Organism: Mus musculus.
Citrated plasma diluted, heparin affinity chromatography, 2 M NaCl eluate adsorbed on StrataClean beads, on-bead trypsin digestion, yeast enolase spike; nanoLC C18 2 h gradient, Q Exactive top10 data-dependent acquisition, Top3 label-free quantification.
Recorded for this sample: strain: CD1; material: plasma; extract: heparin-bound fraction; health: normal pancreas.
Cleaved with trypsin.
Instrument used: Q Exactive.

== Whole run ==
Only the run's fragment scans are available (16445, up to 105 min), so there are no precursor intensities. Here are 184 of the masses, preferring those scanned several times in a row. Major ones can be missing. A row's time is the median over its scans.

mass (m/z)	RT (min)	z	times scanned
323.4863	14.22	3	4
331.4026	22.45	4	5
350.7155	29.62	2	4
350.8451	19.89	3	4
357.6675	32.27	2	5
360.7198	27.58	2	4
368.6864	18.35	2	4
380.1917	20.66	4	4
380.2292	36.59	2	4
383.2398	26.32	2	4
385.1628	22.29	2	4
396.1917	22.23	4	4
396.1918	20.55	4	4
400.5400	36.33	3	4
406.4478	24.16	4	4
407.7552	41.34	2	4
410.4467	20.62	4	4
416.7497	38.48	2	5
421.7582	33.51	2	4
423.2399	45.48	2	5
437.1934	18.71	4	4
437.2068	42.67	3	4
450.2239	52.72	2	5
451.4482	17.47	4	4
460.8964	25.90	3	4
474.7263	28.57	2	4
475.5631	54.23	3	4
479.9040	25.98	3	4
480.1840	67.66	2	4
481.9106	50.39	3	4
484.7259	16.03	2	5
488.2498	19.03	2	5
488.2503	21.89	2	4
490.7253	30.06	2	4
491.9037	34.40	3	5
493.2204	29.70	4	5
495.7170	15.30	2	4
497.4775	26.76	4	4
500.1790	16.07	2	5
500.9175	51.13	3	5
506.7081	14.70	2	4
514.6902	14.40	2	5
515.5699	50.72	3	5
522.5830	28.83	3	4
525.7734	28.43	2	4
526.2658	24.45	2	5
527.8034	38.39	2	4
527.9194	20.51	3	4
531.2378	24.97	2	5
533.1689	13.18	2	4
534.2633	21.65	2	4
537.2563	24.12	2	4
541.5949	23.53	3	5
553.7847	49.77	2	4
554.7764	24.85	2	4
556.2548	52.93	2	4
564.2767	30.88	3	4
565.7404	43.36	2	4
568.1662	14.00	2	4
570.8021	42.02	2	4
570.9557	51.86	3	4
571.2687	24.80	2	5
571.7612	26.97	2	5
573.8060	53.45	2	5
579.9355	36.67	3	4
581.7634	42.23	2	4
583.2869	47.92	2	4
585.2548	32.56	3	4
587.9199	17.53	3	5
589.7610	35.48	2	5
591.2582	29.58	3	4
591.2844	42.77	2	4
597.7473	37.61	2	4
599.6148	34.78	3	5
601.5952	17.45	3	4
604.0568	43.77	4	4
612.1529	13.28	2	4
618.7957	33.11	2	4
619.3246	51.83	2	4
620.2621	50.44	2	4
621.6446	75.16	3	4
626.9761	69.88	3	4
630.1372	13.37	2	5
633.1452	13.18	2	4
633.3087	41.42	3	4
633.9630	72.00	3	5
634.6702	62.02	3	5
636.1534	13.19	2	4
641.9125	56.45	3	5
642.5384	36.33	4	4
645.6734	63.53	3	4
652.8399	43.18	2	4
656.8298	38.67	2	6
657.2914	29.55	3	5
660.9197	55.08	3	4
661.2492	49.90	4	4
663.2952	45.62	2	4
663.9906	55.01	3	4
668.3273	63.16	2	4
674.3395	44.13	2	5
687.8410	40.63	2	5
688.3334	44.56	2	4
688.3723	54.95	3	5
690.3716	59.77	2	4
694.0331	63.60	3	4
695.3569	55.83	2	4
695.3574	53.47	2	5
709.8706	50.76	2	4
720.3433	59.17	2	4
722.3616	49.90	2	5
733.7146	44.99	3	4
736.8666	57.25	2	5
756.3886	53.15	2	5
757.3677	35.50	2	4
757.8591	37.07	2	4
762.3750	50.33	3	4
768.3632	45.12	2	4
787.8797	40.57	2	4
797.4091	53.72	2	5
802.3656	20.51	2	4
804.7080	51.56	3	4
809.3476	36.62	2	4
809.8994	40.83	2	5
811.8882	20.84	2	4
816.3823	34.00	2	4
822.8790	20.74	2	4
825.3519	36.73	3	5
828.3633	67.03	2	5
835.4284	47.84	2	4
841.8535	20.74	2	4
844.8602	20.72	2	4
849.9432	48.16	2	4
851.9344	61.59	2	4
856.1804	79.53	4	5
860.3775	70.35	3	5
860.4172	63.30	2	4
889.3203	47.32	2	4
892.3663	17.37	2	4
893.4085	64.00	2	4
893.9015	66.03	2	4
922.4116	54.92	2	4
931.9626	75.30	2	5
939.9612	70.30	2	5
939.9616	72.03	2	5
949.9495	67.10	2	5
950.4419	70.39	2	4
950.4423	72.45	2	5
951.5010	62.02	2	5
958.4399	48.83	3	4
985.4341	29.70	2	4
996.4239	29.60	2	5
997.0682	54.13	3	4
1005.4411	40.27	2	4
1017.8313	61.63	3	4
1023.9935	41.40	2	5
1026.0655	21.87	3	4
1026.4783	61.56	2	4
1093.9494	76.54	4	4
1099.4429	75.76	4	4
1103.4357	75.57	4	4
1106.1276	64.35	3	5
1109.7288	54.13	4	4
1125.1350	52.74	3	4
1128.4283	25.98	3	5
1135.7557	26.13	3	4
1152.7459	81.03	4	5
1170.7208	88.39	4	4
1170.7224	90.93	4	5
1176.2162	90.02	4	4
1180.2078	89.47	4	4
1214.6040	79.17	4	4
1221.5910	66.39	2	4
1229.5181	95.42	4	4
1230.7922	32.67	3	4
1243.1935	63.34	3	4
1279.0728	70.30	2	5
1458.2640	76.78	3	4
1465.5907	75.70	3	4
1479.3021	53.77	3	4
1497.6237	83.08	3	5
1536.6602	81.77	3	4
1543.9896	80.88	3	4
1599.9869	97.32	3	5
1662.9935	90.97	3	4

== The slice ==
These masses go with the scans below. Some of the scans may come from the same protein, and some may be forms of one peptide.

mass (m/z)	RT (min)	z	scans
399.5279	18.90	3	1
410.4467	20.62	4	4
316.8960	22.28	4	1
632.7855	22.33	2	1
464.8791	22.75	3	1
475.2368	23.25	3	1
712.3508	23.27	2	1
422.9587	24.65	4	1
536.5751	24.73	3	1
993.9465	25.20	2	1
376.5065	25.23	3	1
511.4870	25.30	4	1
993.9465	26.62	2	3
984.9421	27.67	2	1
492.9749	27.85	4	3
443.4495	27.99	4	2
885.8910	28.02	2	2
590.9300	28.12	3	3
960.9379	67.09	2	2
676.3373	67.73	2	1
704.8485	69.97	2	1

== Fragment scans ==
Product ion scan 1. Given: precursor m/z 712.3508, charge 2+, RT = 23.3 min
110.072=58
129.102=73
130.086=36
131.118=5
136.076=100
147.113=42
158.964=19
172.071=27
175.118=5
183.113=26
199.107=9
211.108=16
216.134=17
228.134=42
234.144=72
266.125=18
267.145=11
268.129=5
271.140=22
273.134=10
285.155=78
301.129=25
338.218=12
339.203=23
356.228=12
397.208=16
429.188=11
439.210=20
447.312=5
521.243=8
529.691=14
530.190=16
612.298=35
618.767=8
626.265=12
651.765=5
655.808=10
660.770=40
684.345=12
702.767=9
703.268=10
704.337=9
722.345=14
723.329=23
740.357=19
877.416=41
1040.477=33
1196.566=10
Labelled peaks: 147.113 y1 +K, 234.144 y2 +S, 397.208 y3 +Y, 612.298 y6 +GGT, 740.357 y7 +Q, 877.416 y8 +H, 439.210 y8^2, 1040.477 y9 +Y, 1196.566 y11 +GV, 655.808 y12^2 +N, 228.134 b2 +LN, 285.155 b3 +G, 684.345 b6 +VYH, 129.102 y1-18, 130.086 y1-17, 216.134 y2-18, 722.345 y7-18, 723.329 y7-17, 211.108 b2-17, 267.145 b3-18, 268.129 b3-17, 172.071 int(NG), 266.125 int(HQ), 271.140 int(NGV), 273.134 int(YH-28), 301.129 int(YH), 429.188 int(YHQ), 110.072 immonium H, 136.076 immonium Y
Proposed peptide: LNGVYHQGGTYSK
Est. probability: 0.99
Protein: Fibrinogen gamma chain (Fgg, Q8VCM7)

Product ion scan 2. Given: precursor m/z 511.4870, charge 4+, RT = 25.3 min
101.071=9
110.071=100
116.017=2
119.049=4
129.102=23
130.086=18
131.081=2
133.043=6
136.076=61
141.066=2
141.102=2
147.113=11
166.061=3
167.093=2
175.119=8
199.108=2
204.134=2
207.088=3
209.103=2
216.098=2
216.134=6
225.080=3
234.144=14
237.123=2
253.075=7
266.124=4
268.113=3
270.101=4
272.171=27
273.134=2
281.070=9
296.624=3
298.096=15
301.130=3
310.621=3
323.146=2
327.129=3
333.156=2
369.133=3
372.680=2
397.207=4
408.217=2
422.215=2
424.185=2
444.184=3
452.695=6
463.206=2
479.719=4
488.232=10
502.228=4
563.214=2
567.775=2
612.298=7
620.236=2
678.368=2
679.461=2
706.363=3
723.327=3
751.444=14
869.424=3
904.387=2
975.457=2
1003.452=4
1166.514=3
Against scan 1, the neutral mass is about 619.23 Da heavier. Recurring here: that scan's y1, y2, y3 and y6. Moved by the same mass: scan 1's b3 to 904.387 (b8 here).
Labelled peaks: 147.113 y1 +K, 234.144 y2 +S, 397.207 y3 +Y, 199.108 y3^2, 612.298 y6 +GGT, 298.096 b2 +C(cam)H, 369.133 b3 +A, 620.236 b5 +GH(cam), 310.621 b5^2, 424.185 b7^2 +LN, 904.387 b8 +G, 452.695 b8^2, 1003.452 b9 +V, 502.228 b9^2, 1166.514 b10 +Y, 129.102 y1-18, 130.086 y1-17, 216.134 y2-18, 723.327 y7-17, 444.184 b8-17^2, 133.043 a1, 270.101 a2, 975.457 a9, 209.103 int(HA), 216.098 int(GGT), 266.124 int(HQ), 273.134 int(YH-28), 301.130 int(YH), 323.146 int(AGH(cam)), 422.215 int(H(cam)LN), 101.071 immonium Q, 110.071 immonium H, 136.076 immonium Y
Proposed peptide: C(cam)HAGH(cam)LNGVYHQGGTYSK
Est. probability: 0.70
Protein: Fibrinogen gamma chain (Fgg, Q8VCM7), if the peptide is right

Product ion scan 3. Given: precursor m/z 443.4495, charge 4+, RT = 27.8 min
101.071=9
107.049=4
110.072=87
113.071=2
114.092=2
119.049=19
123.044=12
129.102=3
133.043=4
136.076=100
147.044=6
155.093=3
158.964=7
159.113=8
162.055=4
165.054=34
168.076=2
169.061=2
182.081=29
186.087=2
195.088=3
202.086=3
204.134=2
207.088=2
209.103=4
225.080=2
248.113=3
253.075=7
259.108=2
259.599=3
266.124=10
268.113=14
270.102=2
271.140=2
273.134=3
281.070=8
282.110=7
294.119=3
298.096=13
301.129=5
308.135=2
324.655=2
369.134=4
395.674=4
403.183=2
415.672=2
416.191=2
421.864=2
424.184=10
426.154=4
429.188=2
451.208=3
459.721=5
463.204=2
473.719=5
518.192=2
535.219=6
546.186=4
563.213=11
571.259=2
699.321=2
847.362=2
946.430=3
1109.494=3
Labelled peaks: 182.081 y1 +Y, 298.096 b2 +C(cam)H, 369.134 b3 +A, 426.154 b4 +G, 563.213 b5 +H, 282.110 b5^2, 395.674 b7^2 +LN, 847.362 b8 +G, 424.184 b8^2, 946.430 b9 +V, 473.719 b9^2, 1109.494 b10 +Y, 416.191 b11^3 +H, 415.672 b8-17^2, 133.043 a1, 270.102 a2, 535.219 a5, 186.087 int(QG), 195.088 int(GH), 209.103 int(HA), 266.124 int(HQ), 271.140 int(NGV), 273.134 int(YH-28), 301.129 int(YH), 403.183 int(HAGH), 429.188 int(YHQ), 101.071 immonium Q, 110.072 immonium H, 136.076 immonium Y
Proposed peptide: C(cam)HAGHLNGVYHQGGTY
Est. probability: 0.99
Protein: Fibrinogen gamma chain (Fgg, Q8VCM7)

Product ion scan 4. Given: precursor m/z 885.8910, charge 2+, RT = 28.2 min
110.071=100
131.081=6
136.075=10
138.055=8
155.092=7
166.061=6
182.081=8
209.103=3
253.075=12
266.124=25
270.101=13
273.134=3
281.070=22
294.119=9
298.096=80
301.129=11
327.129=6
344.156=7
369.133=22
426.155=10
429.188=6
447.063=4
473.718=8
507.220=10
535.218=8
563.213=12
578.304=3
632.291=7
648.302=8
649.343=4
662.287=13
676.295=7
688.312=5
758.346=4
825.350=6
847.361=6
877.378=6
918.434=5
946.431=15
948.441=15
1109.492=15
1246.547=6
The same neutral mass as scan 3, in a different charge state and at about the same time. The peaks in common include scan 3's b3, b4, b5, b8, b9, b9^2, b10 and y1.
Labelled peaks: 182.081 y1 +Y, 662.287 y6, 825.350 y7 +Y, 298.096 b2 +C(cam)H, 369.133 b3 +A, 426.155 b4 +G, 563.213 b5 +H, 676.295 b6 +L, 847.361 b8 +NG, 946.431 b9 +V, 473.718 b9^2, 1109.492 b10 +Y, 1246.547 b11 +H, 507.220 y5-18, 270.101 a2, 535.218 a5, 648.302 a6, 918.434 a9, 877.378 prec-17^2, 209.103 int(HA), 266.124 int(HQ), 273.134 int(YH-28), 301.129 int(YH), 344.156 int(QGGT), 429.188 int(YHQ), 110.071 immonium H, 136.075 immonium Y
Proposed peptide: C(cam)HAGHLNGVYHQGGTY
Est. probability: 0.99
Protein: Fibrinogen gamma chain (Fgg, Q8VCM7)

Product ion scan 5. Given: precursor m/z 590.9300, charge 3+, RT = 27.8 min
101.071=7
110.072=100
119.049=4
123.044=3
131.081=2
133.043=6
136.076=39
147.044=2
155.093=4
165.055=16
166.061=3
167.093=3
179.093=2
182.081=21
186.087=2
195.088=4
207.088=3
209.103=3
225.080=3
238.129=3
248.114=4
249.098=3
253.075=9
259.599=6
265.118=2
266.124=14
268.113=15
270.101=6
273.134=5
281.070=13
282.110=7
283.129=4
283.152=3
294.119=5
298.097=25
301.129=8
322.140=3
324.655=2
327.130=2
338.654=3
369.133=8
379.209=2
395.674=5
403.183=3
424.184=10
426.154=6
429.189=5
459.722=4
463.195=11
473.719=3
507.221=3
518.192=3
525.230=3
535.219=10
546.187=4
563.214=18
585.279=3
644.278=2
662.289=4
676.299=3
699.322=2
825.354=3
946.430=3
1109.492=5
The same neutral mass as scan 4, at another charge and at about the same time. Shared peaks include that scan's b5, b6, b9, b9^2, b10, y1, y6 and y7.
Labelled peaks: 182.081 y1 +Y, 283.129 y2 +T, 525.230 y5 +QGG, 662.289 y6 +H, 825.354 y7 +Y, 298.097 b2 +C(cam)H, 369.133 b3 +A, 426.154 b4 +G, 563.214 b5 +H, 282.110 b5^2, 676.299 b6 +L, 338.654 b6^2, 395.674 b7^2 +N, 424.184 b8^2 +G, 946.430 b9 +V, 473.719 b9^2, 1109.492 b10 +Y, 265.118 y2-18, 322.140 y3-18, 507.221 y5-18, 644.278 y6-18, 133.043 a1, 270.101 a2, 535.219 a5, 167.093 int(GH-28), 186.087 int(QG), 195.088 int(GH), 209.103 int(HA), 238.129 int(HQ-28), 266.124 int(HQ), 273.134 int(YH-28), 301.129 int(YH), 379.209 int(AGHL), 403.183 int(HAGH), 429.189 int(YHQ), 101.071 immonium Q, 110.072 immonium H, 136.076 immonium Y
Proposed peptide: C(cam)HAGHLNGVYHQGGTY
Est. probability: 0.99
Protein: Fibrinogen gamma chain (Fgg, Q8VCM7)

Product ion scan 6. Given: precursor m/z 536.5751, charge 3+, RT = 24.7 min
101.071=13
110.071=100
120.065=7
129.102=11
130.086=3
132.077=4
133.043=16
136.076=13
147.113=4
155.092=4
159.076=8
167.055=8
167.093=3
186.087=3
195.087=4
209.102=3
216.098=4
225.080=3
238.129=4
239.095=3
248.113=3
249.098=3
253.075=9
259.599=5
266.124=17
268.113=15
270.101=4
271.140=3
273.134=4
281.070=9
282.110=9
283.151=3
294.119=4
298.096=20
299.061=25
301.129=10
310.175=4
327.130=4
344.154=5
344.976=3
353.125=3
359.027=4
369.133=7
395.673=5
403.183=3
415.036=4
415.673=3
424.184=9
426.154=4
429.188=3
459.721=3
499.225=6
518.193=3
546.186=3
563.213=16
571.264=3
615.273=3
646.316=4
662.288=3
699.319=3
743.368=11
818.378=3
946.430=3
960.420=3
Relative to scan 4, this peptide measures about 163.06 Da lighter. Shared peaks include scan 4's b2, b3, b4, b5 and b9. Shifted by that mass: that scan's y6 to 499.225 (y5 here), y7 to 662.288 (y6 here).
Labelled peaks: 120.065 y1 +T, 499.225 y5, 662.288 y6 +Y, 818.378 y8 +GV, 298.096 b2 +C(cam)H, 369.133 b3 +A, 426.154 b4 +G, 563.213 b5 +H, 282.110 b5^2, 395.673 b7^2 +LN, 424.184 b8^2 +G, 946.430 b9 +V, 159.076 y2-18, 216.098 y3-18, 344.154 y4-18, 415.673 b8-17^2, 133.043 a1, 270.101 a2, 167.093 int(GH-28), 186.087 int(QG), 195.087 int(GH), 209.102 int(HA), 238.129 int(HQ-28), 266.124 int(HQ), 271.140 int(NGV), 273.134 int(YH-28), 301.129 int(YH), 403.183 int(HAGH), 429.188 int(YHQ), 101.071 immonium Q, 110.071 immonium H, 136.076 immonium Y
Proposed peptide: C(cam)HAGHLNGVYHQGGT
Est. probability: 0.99
Protein: Fibrinogen gamma chain (Fgg, Q8VCM7)

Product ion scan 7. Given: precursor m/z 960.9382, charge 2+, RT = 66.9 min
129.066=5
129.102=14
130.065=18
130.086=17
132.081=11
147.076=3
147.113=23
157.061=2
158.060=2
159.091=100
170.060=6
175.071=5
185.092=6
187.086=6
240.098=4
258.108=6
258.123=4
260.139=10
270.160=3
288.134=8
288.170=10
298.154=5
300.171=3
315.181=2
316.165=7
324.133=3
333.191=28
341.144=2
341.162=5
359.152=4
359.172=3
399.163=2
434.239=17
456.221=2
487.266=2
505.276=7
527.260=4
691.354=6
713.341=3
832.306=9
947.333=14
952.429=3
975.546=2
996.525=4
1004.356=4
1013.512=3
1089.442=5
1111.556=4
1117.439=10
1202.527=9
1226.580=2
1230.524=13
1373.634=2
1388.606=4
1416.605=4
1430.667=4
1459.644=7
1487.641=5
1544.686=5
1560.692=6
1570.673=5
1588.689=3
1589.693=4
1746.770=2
Labelled peaks: 147.113 y1 +K, 333.191 y2 +W, 434.239 y3 +T, 505.276 y4 +A, 691.354 y5 +W, 1226.580 y10, 1430.667 y12 +GF, 175.071 b2 +SS, 832.306 b8, 947.333 b9 +D, 1004.356 b10 +G, 1117.439 b11 +I, 1230.524 b12 +I, 1416.605 b13 +W, 1487.641 b14 +A, 1588.689 b15 +T, 129.102 y1-18, 130.086 y1-17, 315.181 y2-18, 316.165 y2-17, 487.266 y4-18, 157.061 b2-18, 258.108 b3-18, 359.152 b4-18, 1570.673 b15-18, 147.076 a2, 1089.442 a11, 1202.527 a12, 1388.606 a13, 1459.644 a14, 1560.692 a15, 952.429 prec-17^2, 258.123 int(WA), 260.139 int(TW-28), 288.134 int(TW), 300.171 int(IW), 341.162 int(WAT-18), 359.172 int(WAT), 159.091 immonium W, 1589.693 b15 isotope
Proposed peptide: SSTTNGFDDGIIWATWK, carrying a sodium ion in place of a proton (+21.982 Da) at an undetermined site
Est. probability: 0.90
Protein: Fibrinogen gamma chain (Fgg, Q8VCM7)

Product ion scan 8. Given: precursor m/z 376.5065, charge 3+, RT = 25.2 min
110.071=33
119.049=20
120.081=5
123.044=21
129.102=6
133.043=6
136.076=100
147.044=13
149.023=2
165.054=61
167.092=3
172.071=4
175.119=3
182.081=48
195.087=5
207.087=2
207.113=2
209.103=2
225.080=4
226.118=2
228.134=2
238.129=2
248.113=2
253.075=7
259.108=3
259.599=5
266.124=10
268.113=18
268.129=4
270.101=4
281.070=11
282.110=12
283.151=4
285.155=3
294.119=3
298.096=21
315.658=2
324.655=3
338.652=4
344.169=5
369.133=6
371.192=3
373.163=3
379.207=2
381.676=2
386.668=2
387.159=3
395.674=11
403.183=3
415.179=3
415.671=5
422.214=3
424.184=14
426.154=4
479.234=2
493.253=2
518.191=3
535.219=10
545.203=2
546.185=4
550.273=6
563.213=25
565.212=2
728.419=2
Compared with scan 6, this peptide measures about 480.21 Da lighter. The peaks in common include that scan's b2, b3, b4, b5, b5^2, b7^2 and b8^2. Shifted by that mass: scan 6's y6 to 182.081 (y1 here).
Labelled peaks: 182.081 y1 +Y, 298.096 b2 +C(cam)H, 369.133 b3 +A, 426.154 b4 +G, 563.213 b5 +H, 282.110 b5^2, 338.652 b6^2 +L, 395.674 b7^2 +N, 424.184 b8^2 +G, 545.203 b5-18, 386.668 b7-18^2, 387.159 b7-17^2, 415.179 b8-18^2, 415.671 b8-17^2, 133.043 a1, 270.101 a2, 535.219 a5, 167.092 int(GH-28), 172.071 int(NG), 195.087 int(GH), 209.103 int(HA), 228.134 int(LN), 266.124 int(HAG), 285.155 int(LNG), 379.207 int(AGHL), 403.183 int(HAGH), 422.214 int(GHLN), 110.071 immonium H, 136.076 immonium Y
Proposed peptide: C(cam)HAGHLNGVY
Est. probability: 0.99
Protein: Fibrinogen gamma chain (Fgg, Q8VCM7)

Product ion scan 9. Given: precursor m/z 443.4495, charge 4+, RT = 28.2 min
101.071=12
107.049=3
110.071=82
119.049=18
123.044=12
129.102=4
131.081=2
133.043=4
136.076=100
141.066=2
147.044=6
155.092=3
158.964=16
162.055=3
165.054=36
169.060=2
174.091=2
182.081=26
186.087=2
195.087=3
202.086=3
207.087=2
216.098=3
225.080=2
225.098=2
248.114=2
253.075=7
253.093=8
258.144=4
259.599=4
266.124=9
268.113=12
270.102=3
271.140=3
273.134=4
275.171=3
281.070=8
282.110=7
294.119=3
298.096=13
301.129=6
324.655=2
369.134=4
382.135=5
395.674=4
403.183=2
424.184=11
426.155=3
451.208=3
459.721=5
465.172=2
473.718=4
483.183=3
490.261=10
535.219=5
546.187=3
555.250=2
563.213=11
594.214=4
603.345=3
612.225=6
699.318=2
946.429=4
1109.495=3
The same precursor as scan 3 and at about the same time. Shared peaks include scan 3's b5, b5^2, b7^2, b8^2, b9, b9^2, b10 and y1.
Labelled peaks: 182.081 y1 +Y, 298.096 b2 +C(cam)H, 369.134 b3 +A, 426.155 b4 +G, 563.213 b5 +H, 282.110 b5^2, 395.674 b7^2 +LN, 424.184 b8^2 +G, 946.429 b9 +V, 473.718 b9^2, 1109.495 b10 +Y, 555.250 b10^2, 133.043 a1, 270.102 a2, 535.219 a5, 186.087 int(QG), 195.087 int(GH), 216.098 int(GGT), 266.124 int(HQ), 271.140 int(NGV), 273.134 int(YH-28), 301.129 int(YH), 403.183 int(HAGH), 101.071 immonium Q, 110.071 immonium H, 136.076 immonium Y
Proposed peptide: C(cam)HAGHLNGVYHQGGTY
Est. probability: 0.99
Protein: Fibrinogen gamma chain (Fgg, Q8VCM7)

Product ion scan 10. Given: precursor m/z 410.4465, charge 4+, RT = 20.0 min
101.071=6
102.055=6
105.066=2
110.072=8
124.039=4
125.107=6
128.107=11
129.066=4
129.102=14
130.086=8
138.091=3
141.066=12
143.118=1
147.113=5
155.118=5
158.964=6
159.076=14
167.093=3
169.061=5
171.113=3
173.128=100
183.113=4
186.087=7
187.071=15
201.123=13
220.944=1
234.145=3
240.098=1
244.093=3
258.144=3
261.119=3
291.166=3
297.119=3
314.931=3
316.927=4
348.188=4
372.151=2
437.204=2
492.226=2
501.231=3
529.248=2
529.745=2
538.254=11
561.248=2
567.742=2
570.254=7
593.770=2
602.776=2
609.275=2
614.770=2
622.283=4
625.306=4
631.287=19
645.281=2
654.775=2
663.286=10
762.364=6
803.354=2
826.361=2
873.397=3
Labelled peaks: 147.113 y1 +K, 234.145 y2 +S, 291.166 y3 +G, 348.188 y4 +G, 826.361 y7 +H(cam)HM(ox), 570.254 y10^2 +GQQ, 663.286 y12^2 +GE, 201.123 b2 +LS, 129.102 y1-18, 130.086 y1-17, 762.364 y7-64, 538.254 y10-64^2, 561.248 y10-18^2, 631.287 y12-64^2, 654.775 y12-17^2, 183.113 b2-18, 173.128 a2, 143.118 int(IG-28), 159.076 int(GE-28), 169.061 int(GE-18), 171.113 int(IG), 186.087 int(GQ), 187.071 int(GE), 244.093 int(GEG), 258.144 int(SIG), 372.151 int(GEGQ), 101.071 immonium Q, 102.055 immonium E, 110.072 immonium H
Proposed peptide: LSIGEGQQH(cam)HM(ox)GGSK
Est. probability: 0.35
Lower-ranked matches: LSIGEGQQHH(cam)M(ox)GGSK, 0.35
Protein: Fibrinogen gamma chain (Fgg, Q8VCM7), if the peptide is right

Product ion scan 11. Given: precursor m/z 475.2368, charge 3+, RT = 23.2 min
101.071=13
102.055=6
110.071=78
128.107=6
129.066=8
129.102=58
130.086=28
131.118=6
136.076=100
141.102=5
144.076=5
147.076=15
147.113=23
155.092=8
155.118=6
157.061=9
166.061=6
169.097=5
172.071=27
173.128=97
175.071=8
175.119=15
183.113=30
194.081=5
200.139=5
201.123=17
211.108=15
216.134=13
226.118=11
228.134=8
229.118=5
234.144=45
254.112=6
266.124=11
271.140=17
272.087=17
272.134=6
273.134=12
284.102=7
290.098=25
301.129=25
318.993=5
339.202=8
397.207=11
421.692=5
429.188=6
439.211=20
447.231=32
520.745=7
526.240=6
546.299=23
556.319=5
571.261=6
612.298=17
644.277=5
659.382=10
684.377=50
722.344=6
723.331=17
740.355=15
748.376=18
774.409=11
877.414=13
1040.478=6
The same neutral mass as scan 1, in a different charge state and at about the same time. Shared peaks include that scan's y1, y2, y3, y6, y7, y8, y8^2 and y9.
Labelled peaks: 147.113 y1 +K, 234.144 y2 +S, 397.207 y3 +Y, 612.298 y6 +GGT, 740.355 y7 +Q, 877.414 y8 +H, 439.211 y8^2, 1040.478 y9 +Y, 520.745 y9^2, 228.134 b2 +LN, 129.102 y1-18, 130.086 y1-17, 216.134 y2-18, 722.344 y7-18, 723.331 y7-17, 211.108 b2-17, 200.139 a2, 271.140 int(NGV), 429.188 int(YHQ), 101.071 immonium Q, 110.071 immonium H, 136.076 immonium Y
Proposed peptide: LNGVYHQGGTYSK
Est. probability: 0.99
Protein: Fibrinogen gamma chain (Fgg, Q8VCM7)

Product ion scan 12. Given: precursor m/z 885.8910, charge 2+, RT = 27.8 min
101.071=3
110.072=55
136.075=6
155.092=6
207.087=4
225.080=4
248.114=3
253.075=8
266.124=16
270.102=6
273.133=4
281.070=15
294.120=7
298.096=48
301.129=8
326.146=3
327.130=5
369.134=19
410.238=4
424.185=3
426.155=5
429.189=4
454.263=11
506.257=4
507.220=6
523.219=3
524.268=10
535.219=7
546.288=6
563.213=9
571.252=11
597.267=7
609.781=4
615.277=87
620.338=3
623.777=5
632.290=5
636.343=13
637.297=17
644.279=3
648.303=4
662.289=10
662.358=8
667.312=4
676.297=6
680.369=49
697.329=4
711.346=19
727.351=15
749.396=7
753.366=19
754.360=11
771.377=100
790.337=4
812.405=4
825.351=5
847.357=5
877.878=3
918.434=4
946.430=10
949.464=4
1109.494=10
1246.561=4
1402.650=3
Same precursor as scan 4 and at about the same time. The peaks in common include scan 4's b5, b6, b8, b9, b10, b11, y6 and y7.
Labelled peaks: 662.289 y6, 825.351 y7 +Y, 1402.650 y13, 298.096 b2 +C(cam)H, 369.134 b3 +A, 426.155 b4 +G, 563.213 b5 +H, 676.297 b6 +L, 790.337 b7 +N, 847.357 b8 +G, 424.185 b8^2, 946.430 b9 +V, 1109.494 b10 +Y, 1246.561 b11 +H, 623.777 b11^2, 507.220 y5-18, 644.279 y6-18, 270.102 a2, 535.219 a5, 648.303 a6, 918.434 a9, 266.124 int(HQ), 273.133 int(YH-28), 301.129 int(YH), 429.189 int(YHQ), 101.071 immonium Q, 110.072 immonium H, 136.075 immonium Y
Proposed peptide: C(cam)HAGHLNGVYHQGGTY
Est. probability: 0.99
Protein: Fibrinogen gamma chain (Fgg, Q8VCM7)

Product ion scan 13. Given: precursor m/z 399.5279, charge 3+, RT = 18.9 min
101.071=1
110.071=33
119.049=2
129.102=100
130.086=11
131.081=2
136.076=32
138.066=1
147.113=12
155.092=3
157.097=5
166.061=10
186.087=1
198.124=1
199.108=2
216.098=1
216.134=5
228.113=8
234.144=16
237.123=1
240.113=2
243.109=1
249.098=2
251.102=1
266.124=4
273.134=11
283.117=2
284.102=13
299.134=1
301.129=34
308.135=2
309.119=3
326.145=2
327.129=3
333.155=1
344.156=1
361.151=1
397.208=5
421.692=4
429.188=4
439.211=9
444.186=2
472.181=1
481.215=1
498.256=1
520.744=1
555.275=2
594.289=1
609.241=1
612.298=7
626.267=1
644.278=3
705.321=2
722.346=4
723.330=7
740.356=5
Relative to scan 1, the neutral mass is about 227.13 Da lighter. Recurring here: scan 1's y1, y2, y3, y6, y7 and y8^2.
Labelled peaks: 147.113 y1 +K, 234.144 y2 +S, 397.208 y3 +Y, 199.108 y3^2, 498.256 y4 +T, 555.275 y5 +G, 612.298 y6 +G, 740.356 y7 +Q, 439.211 y8^2 +H, 520.744 y9^2 +Y, 157.097 b2 +GV, 130.086 y1-17, 216.134 y2-18, 594.289 y6-18, 722.346 y7-18, 723.330 y7-17, 129.102 a2, 186.087 int(QG), 216.098 int(GGT), 243.109 int(QGG), 251.102 int(YS), 266.124 int(HQ), 273.134 int(YH-28), 301.129 int(YH), 344.156 int(QGGT), 429.188 int(YHQ), 101.071 immonium Q, 110.071 immonium H, 136.076 immonium Y
Proposed peptide: GVYHQGGTYSK
Est. probability: 0.99
Protein: Fibrinogen gamma chain (Fgg, Q8VCM7)

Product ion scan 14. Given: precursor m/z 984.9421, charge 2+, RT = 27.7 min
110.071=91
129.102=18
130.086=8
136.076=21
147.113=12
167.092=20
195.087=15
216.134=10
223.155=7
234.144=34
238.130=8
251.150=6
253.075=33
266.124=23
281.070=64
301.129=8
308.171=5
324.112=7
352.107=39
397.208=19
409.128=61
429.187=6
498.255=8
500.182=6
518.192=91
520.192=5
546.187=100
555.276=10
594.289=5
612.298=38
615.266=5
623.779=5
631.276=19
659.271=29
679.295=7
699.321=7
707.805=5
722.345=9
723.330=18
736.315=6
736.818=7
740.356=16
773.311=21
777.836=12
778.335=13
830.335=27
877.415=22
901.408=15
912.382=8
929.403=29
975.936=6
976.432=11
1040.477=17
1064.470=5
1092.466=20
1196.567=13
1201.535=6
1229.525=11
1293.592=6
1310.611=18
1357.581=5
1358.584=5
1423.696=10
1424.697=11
Compared with scan 11, this peptide measures about 545.18 Da heavier. Shared peaks include that scan's y1, y2, y3, y6, y7, y8 and y9. Moved by the same mass: scan 11's b2 to 773.311 (b7 here).
Labelled peaks: 147.113 y1 +K, 234.144 y2 +S, 397.208 y3 +Y, 498.255 y4 +T, 555.276 y5 +G, 612.298 y6 +G, 740.356 y7 +Q, 877.415 y8 +H, 1040.477 y9 +Y, 1196.567 y11 +GV, 1310.611 y12 +N, 1423.696 y13 +L, 281.070 b2 +C(pyrocam)H, 352.107 b3 +A, 409.128 b4 +G, 546.187 b5 +H, 659.271 b6 +L, 773.311 b7 +N, 830.335 b8 +G, 929.403 b9 +V, 1092.466 b10 +Y, 1229.525 b11 +H, 615.266 b11^2, 1357.581 b12 +Q, 679.295 b12^2, 707.805 b13^2 +G, 736.315 b14^2 +G, 129.102 y1-18, 130.086 y1-17, 216.134 y2-18, 594.289 y6-18, 722.345 y7-18, 723.330 y7-17, 1293.592 y12-17, 912.382 b9-17, 777.836 b15-18^2, 778.335 b15-17^2, 253.075 a2, 324.112 a3, 518.192 a5, 631.276 a6, 901.408 a9, 1064.470 a10, 1201.535 a11, 975.936 prec-18^2, 976.432 prec-17^2, 167.092 int(GH-28), 195.087 int(GH), 223.155 int(HL-28), 238.130 int(HQ-28), 251.150 int(HL), 266.124 int(HQ), 301.129 int(YH), 308.171 int(GHL), 429.187 int(YHQ), 110.071 immonium H, 136.076 immonium Y, 736.818 b14^2 isotope, 1358.584 b12 isotope, 1424.697 y13 isotope
Proposed peptide: C(pyrocam)HAGHLNGVYHQGGTYSK
Est. probability: 0.75
Protein: Fibrinogen gamma chain (Fgg, Q8VCM7), if the peptide is right

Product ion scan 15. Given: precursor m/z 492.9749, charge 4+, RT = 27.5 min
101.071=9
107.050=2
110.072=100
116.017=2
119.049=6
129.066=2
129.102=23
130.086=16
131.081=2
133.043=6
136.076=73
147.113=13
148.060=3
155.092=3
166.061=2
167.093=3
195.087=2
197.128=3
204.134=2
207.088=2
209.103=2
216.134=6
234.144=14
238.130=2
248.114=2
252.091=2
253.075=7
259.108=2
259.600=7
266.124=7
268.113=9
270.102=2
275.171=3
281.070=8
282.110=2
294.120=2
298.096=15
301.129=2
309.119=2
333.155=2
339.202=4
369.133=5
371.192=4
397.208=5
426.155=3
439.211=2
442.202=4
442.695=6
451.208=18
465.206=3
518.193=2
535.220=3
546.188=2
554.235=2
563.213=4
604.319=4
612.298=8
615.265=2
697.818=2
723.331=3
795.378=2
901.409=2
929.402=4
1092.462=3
Relative to scan 3, this peptide measures about 198.10 Da heavier. Shared peaks include that scan's b2, b3, b4, b5 and b5^2.
Labelled peaks: 147.113 y1 +K, 234.144 y2 +S, 397.208 y3 +Y, 612.298 y6 +GGT, 439.211 y8^2 +HQ, 298.096 b2 +C(cam)H, 369.133 b3 +A, 426.155 b4 +G, 563.213 b5 +H, 282.110 b5^2, 929.402 b9, 465.206 b9^2, 1092.462 b10 +Y, 615.265 b11^2 +H, 129.102 y1-18, 130.086 y1-17, 216.134 y2-18, 723.331 y7-17, 133.043 a1, 270.102 a2, 535.220 a5, 901.409 a9, 129.066 int(AG), 167.093 int(GH-28), 195.087 int(GH), 209.103 int(HA), 238.130 int(HQ-28), 266.124 int(HQ), 301.129 int(YH), 101.071 immonium Q, 110.072 immonium H, 136.076 immonium Y
Proposed peptide: C(cam)HAGHLN(-nh3)GVYHQGGTYSK
Est. probability: 0.70
Protein: Fibrinogen gamma chain (Fgg, Q8VCM7), if the peptide is right

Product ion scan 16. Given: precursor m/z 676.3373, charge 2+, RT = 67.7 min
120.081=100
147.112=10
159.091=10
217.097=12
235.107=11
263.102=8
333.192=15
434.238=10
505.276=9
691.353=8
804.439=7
Relative to scan 7, this peptide measures about 569.20 Da lighter. The peaks in common include that scan's y1, y2, y3, y4 and y5. Moved by the same mass: that scan's b8 to 263.102 (b2 here).
Labelled peaks: 147.112 y1 +K, 333.192 y2 +W, 434.238 y3 +T, 505.276 y4 +A, 691.353 y5 +W, 804.439 y6 +I, 263.102 b2 +FD, 235.107 a2, 120.081 immonium F, 159.091 immonium W
Proposed peptide: FDDGIIWATWK
Est. probability: 0.99
Protein: Fibrinogen gamma chain (Fgg, Q8VCM7)

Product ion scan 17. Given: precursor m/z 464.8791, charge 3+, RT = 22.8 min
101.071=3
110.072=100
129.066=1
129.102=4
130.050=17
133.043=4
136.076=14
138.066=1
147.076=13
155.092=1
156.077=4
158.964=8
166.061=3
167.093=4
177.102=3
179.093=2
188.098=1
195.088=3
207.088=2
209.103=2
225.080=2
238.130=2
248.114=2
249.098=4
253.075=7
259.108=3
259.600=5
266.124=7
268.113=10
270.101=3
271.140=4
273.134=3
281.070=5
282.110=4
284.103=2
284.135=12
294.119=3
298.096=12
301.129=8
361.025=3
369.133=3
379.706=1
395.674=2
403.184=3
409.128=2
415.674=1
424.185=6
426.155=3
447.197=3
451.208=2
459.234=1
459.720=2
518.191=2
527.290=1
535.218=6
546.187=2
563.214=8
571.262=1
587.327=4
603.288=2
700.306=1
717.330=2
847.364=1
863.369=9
Compared with scan 6, this peptide measures about 215.09 Da lighter. The peaks in common include scan 6's b2, b3, b4, b5, b5^2, b7^2 and b8^2. Shifted by that mass: that scan's y5 to 284.135 (y2 here), y6 to 447.197 (y3 here), y8 to 603.288 (y5 here).
Labelled peaks: 147.076 y1 +Q, 284.135 y2 +H, 447.197 y3 +Y, 603.288 y5 +GV, 717.330 y6 +N, 298.096 b2 +C(cam)H, 369.133 b3 +A, 426.155 b4 +G, 563.214 b5 +H, 282.110 b5^2, 395.674 b7^2 +LN, 847.364 b8 +G, 424.185 b8^2, 129.066 y1-18, 130.050 y1-17, 266.124 y2-18, 700.306 y6-17, 415.674 b8-17^2, 133.043 a1, 270.101 a2, 535.218 a5, 167.093 int(GH-28), 195.088 int(GH), 209.103 int(HA), 271.140 int(NGV), 273.134 int(YH-28), 301.129 int(YH), 403.184 int(HAGH), 101.071 immonium Q, 110.072 immonium H, 136.076 immonium Y
Proposed peptide: C(cam)HAGHLNGVYHQ
Est. probability: 0.99
Protein: Fibrinogen gamma chain (Fgg, Q8VCM7)

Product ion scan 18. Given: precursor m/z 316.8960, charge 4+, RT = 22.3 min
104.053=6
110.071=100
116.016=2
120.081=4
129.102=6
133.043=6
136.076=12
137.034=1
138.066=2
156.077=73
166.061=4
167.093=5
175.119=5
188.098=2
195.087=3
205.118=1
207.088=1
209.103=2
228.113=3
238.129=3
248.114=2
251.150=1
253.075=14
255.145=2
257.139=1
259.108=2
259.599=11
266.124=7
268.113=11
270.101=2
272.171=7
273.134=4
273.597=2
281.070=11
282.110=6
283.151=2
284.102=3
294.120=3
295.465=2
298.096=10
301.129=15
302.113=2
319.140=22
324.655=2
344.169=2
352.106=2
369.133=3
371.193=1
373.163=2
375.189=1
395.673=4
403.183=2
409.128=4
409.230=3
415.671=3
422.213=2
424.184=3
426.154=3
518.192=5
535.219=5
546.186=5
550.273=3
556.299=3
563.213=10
Compared with scan 17, this peptide measures about 128.06 Da lighter. Recurring here: that scan's b2, b3, b4, b5, b5^2, b7^2 and b8^2. Moved by the same mass: that scan's y2 to 156.077 (y1 here), y3 to 319.140 (y2 here).
Labelled peaks: 156.077 y1 +H, 319.140 y2 +Y, 298.096 b2 +C(cam)H, 369.133 b3 +A, 426.154 b4 +G, 563.213 b5 +H, 282.110 b5^2, 395.673 b7^2 +LN, 424.184 b8^2 +G, 138.066 y1-18, 301.129 y2-18, 415.671 b8-17^2, 133.043 a1, 270.101 a2, 535.219 a5, 167.093 int(GH-28), 195.087 int(GH), 209.103 int(HA), 251.150 int(HL), 266.124 int(HAG), 403.183 int(HAGH), 422.213 int(GHLN), 110.071 immonium H, 136.076 immonium Y
Proposed peptide: C(cam)HAGHLNGVYH
Est. probability: 0.99
Protein: Fibrinogen gamma chain (Fgg, Q8VCM7)

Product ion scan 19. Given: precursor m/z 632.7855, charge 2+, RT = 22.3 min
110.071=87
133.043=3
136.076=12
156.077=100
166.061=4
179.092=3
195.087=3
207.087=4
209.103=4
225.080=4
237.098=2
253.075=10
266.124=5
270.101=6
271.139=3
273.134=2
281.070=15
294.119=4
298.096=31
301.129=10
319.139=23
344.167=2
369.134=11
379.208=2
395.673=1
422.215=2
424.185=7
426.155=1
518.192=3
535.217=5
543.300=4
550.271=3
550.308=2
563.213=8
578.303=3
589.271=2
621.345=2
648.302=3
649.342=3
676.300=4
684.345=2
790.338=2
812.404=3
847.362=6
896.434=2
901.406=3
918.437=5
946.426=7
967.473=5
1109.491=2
The same neutral mass as scan 18, at another charge and at about the same time. Shared peaks include scan 18's b2, b3, b4, b5, b7^2, b8^2, y1 and y2.
Labelled peaks: 156.077 y1 +H, 319.139 y2 +Y, 589.271 y5 +NGV, 896.434 y8 +GHL, 967.473 y9 +A, 298.096 b2 +C(cam)H, 369.134 b3 +A, 426.155 b4 +G, 563.213 b5 +H, 676.300 b6 +L, 790.338 b7 +N, 395.673 b7^2, 847.362 b8 +G, 424.185 b8^2, 946.426 b9 +V, 1109.491 b10 +Y, 301.129 y2-18, 133.043 a1, 270.101 a2, 535.217 a5, 648.302 a6, 918.437 a9, 195.087 int(GH), 209.103 int(HA), 266.124 int(HAG), 271.139 int(NGV), 379.208 int(AGHL), 422.215 int(GHLN), 110.071 immonium H, 136.076 immonium Y
Proposed peptide: C(cam)HAGHLNGVYH
Est. probability: 0.99
Protein: Fibrinogen gamma chain (Fgg, Q8VCM7)

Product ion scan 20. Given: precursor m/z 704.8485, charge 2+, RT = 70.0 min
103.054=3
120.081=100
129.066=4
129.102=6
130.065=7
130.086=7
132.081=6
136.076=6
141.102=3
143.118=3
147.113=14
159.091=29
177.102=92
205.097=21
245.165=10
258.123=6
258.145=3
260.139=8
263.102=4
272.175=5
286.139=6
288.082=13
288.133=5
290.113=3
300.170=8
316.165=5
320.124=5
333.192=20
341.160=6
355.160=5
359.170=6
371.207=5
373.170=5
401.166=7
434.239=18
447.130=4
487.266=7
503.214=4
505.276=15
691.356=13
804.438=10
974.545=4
Against scan 16, the neutral mass is about 57.02 Da heavier. Recurring here: that scan's y1, y2, y3, y4, y5 and y6. Moved by the same mass: that scan's b2 to 320.124 (b3 here).
Labelled peaks: 147.113 y1 +K, 333.192 y2 +W, 434.239 y3 +T, 505.276 y4 +A, 691.356 y5 +W, 804.438 y6 +I, 974.545 y8 +GI, 205.097 b2 +GF, 320.124 b3 +D, 129.102 y1-18, 130.086 y1-17, 316.165 y2-17, 487.266 y4-18, 177.102 a2, 258.123 int(WA), 260.139 int(TW-28), 263.102 int(FD), 272.175 int(IW-28), 286.139 int(DGI), 288.082 int(DDG), 288.133 int(TW), 300.170 int(IW), 341.160 int(WAT-18), 359.170 int(WAT), 371.207 int(IWA), 401.166 int(DDGI), 120.081 immonium F, 159.091 immonium W
Proposed peptide: GFDDGIIWATWK
Est. probability: 0.99
Protein: Fibrinogen gamma chain (Fgg, Q8VCM7)

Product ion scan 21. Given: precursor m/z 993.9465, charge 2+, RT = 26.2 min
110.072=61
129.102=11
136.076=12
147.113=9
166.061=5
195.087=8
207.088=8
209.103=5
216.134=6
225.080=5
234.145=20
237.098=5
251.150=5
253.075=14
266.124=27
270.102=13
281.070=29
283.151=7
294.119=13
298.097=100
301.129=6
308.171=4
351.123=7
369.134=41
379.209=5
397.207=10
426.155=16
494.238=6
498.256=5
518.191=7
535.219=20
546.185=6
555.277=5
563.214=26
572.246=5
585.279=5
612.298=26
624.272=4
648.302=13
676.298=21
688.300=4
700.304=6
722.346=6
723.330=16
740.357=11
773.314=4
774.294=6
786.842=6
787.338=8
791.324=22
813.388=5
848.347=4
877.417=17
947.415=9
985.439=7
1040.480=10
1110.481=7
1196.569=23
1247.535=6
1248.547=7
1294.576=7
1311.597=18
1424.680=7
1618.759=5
Compared with scan 3, this peptide measures about 216.11 Da heavier. Shared peaks include that scan's b2, b3, b4 and b5.
Labelled peaks: 147.113 y1 +K, 234.145 y2 +S, 397.207 y3 +Y, 498.256 y4 +T, 555.277 y5 +G, 612.298 y6 +G, 740.357 y7 +Q, 877.417 y8 +H, 1040.480 y9 +Y, 1196.569 y11 +GV, 1311.597 y12 +N(deam), 1424.680 y13 +L, 1618.759 y15 +GH, 298.097 b2 +C(cam)H, 369.134 b3 +A, 426.155 b4 +G, 563.214 b5 +H, 676.298 b6 +L, 791.324 b7 +N(deam), 848.347 b8 +G, 947.415 b9 +V, 1110.481 b10 +Y, 1247.535 b11 +H, 624.272 b11^2, 688.300 b12^2 +Q, 129.102 y1-18, 216.134 y2-18, 722.346 y7-18, 723.330 y7-17, 1294.576 y12-17, 351.123 b3-18, 773.314 b7-18, 774.294 b7-17, 786.842 b15-18^2, 787.338 b15-17^2, 270.102 a2, 535.219 a5, 648.302 a6, 985.439 prec-17^2, 195.087 int(GH), 209.103 int(HA), 251.150 int(HL), 266.124 int(HQ), 301.129 int(YH), 308.171 int(GHL), 379.209 int(AGHL), 110.072 immonium H, 136.076 immonium Y, 1248.547 b11 isotope
Proposed peptide: C(cam)HAGHLN(deam)GVYHQGGTYSK
Est. probability: 0.99
Protein: Fibrinogen gamma chain (Fgg, Q8VCM7)

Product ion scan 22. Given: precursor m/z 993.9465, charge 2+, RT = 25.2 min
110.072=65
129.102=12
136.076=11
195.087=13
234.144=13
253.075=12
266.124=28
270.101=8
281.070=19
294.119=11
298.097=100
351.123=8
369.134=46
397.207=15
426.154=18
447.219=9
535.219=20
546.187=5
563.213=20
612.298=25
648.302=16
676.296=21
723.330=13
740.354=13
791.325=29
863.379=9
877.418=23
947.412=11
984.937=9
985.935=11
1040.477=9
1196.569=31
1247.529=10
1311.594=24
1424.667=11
Same precursor as scan 21. Shared peaks include scan 21's y3, y6, y7, y8, y9, y11, y12 and y13.
Labelled peaks: 234.144 y2 +SK, 397.207 y3 +Y, 612.298 y6 +GGT, 740.354 y7 +Q, 877.418 y8 +H, 1040.477 y9 +Y, 1196.569 y11 +GV, 1311.594 y12 +N(deam), 1424.667 y13 +L, 298.097 b2 +C(cam)H, 369.134 b3 +A, 426.154 b4 +G, 563.213 b5 +H, 676.296 b6 +L, 791.325 b7 +N(deam), 947.412 b9 +GV, 1247.529 b11 +YH, 129.102 y1-18, 723.330 y7-17, 351.123 b3-18, 270.101 a2, 535.219 a5, 648.302 a6, 984.937 prec-18^2, 195.087 int(GH), 266.124 int(HQ), 110.072 immonium H, 136.076 immonium Y
Proposed peptide: C(cam)HAGHLN(deam)GVYHQGGTYSK
Est. probability: 0.99
Protein: Fibrinogen gamma chain (Fgg, Q8VCM7)

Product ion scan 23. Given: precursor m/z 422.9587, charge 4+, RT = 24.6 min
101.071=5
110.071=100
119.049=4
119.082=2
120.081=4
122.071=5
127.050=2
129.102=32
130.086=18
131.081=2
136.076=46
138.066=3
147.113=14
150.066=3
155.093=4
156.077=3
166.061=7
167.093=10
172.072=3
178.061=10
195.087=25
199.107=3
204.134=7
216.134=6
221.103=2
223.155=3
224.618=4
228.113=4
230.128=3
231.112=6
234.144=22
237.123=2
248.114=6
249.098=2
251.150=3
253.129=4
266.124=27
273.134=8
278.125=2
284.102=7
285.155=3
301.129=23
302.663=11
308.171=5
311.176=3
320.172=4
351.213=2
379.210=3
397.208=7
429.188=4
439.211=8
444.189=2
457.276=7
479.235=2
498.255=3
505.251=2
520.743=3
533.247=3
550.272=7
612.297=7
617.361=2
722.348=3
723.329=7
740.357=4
Against scan 11, the neutral mass is about 265.12 Da heavier. Recurring here: that scan's y1, y2, y3, y6, y7, y8^2 and y9^2.
Labelled peaks: 147.113 y1 +K, 234.144 y2 +S, 397.208 y3 +Y, 199.107 y3^2, 498.255 y4 +T, 612.297 y6 +GG, 740.357 y7 +Q, 439.211 y8^2 +H, 520.743 y9^2 +Y, 266.124 b3 +AGH, 379.210 b4 +L, 550.272 b6 +NG, 129.102 y1-18, 130.086 y1-17, 216.134 y2-18, 722.348 y7-18, 723.329 y7-17, 248.114 b3-18, 533.247 b6-17, 101.071 a2, 351.213 a4, 167.093 int(GH-28), 172.072 int(NG), 195.087 int(GH), 223.155 int(HL-28), 251.150 int(HL), 273.134 int(YH-28), 285.155 int(LNG), 301.129 int(YH), 308.171 int(GHL), 429.188 int(YHQ), 110.071 immonium H, 136.076 immonium Y
Proposed peptide: AGHLNGVYHQGGTYSK
Est. probability: 0.99
Protein: Fibrinogen gamma chain (Fgg, Q8VCM7)

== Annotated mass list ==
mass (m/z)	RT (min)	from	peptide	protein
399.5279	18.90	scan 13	GVYHQGGTYSK	Fgg
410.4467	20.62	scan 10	LSIGEGQQH(cam)HM(ox)GGSK (only a guess)	Fgg, if the peptide is right
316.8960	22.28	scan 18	C(cam)HAGHLNGVYH	Fgg
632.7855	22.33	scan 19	C(cam)HAGHLNGVYH	Fgg
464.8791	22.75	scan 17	C(cam)HAGHLNGVYHQ	Fgg
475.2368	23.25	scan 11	LNGVYHQGGTYSK	Fgg
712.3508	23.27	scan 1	LNGVYHQGGTYSK	Fgg
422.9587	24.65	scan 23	AGHLNGVYHQGGTYSK	Fgg
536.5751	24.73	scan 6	C(cam)HAGHLNGVYHQGGT	Fgg
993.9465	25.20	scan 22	C(cam)HAGHLN(deam)GVYHQGGTYSK	Fgg
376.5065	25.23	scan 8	C(cam)HAGHLNGVY	Fgg
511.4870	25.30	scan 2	C(cam)HAGH(cam)LNGVYHQGGTYSK (uncertain)	Fgg, if the peptide is right
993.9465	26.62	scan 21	C(cam)HAGHLN(deam)GVYHQGGTYSK	Fgg
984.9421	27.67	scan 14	C(pyrocam)HAGHLNGVYHQGGTYSK (uncertain)	Fgg, if the peptide is right
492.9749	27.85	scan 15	C(cam)HAGHLN(-nh3)GVYHQGGTYSK (uncertain)	Fgg, if the peptide is right
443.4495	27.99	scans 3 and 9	C(cam)HAGHLNGVYHQGGTY	Fgg
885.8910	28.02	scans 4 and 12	C(cam)HAGHLNGVYHQGGTY	Fgg
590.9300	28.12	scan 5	C(cam)HAGHLNGVYHQGGTY	Fgg
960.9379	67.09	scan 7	SSTTNGFDDGIIWATWK, carrying a sodium ion in place of a proton (+21.982 Da) at an undetermined site	Fgg
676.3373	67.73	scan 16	FDDGIIWATWK	Fgg
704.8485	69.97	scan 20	GFDDGIIWATWK	Fgg

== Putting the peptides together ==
- Scans 1, 3, 4, 5, 6, 7, 8, 9, 11, 12, 13, 16, 17, 18, 19, 20, 21, 22 and 23: 12 peptides of Fibrinogen gamma chain (Fgg, Q8VCM7). These scans cover residues 364-398 of its 436 residues. Scans 2, 10, 14 and 15 may belong here too.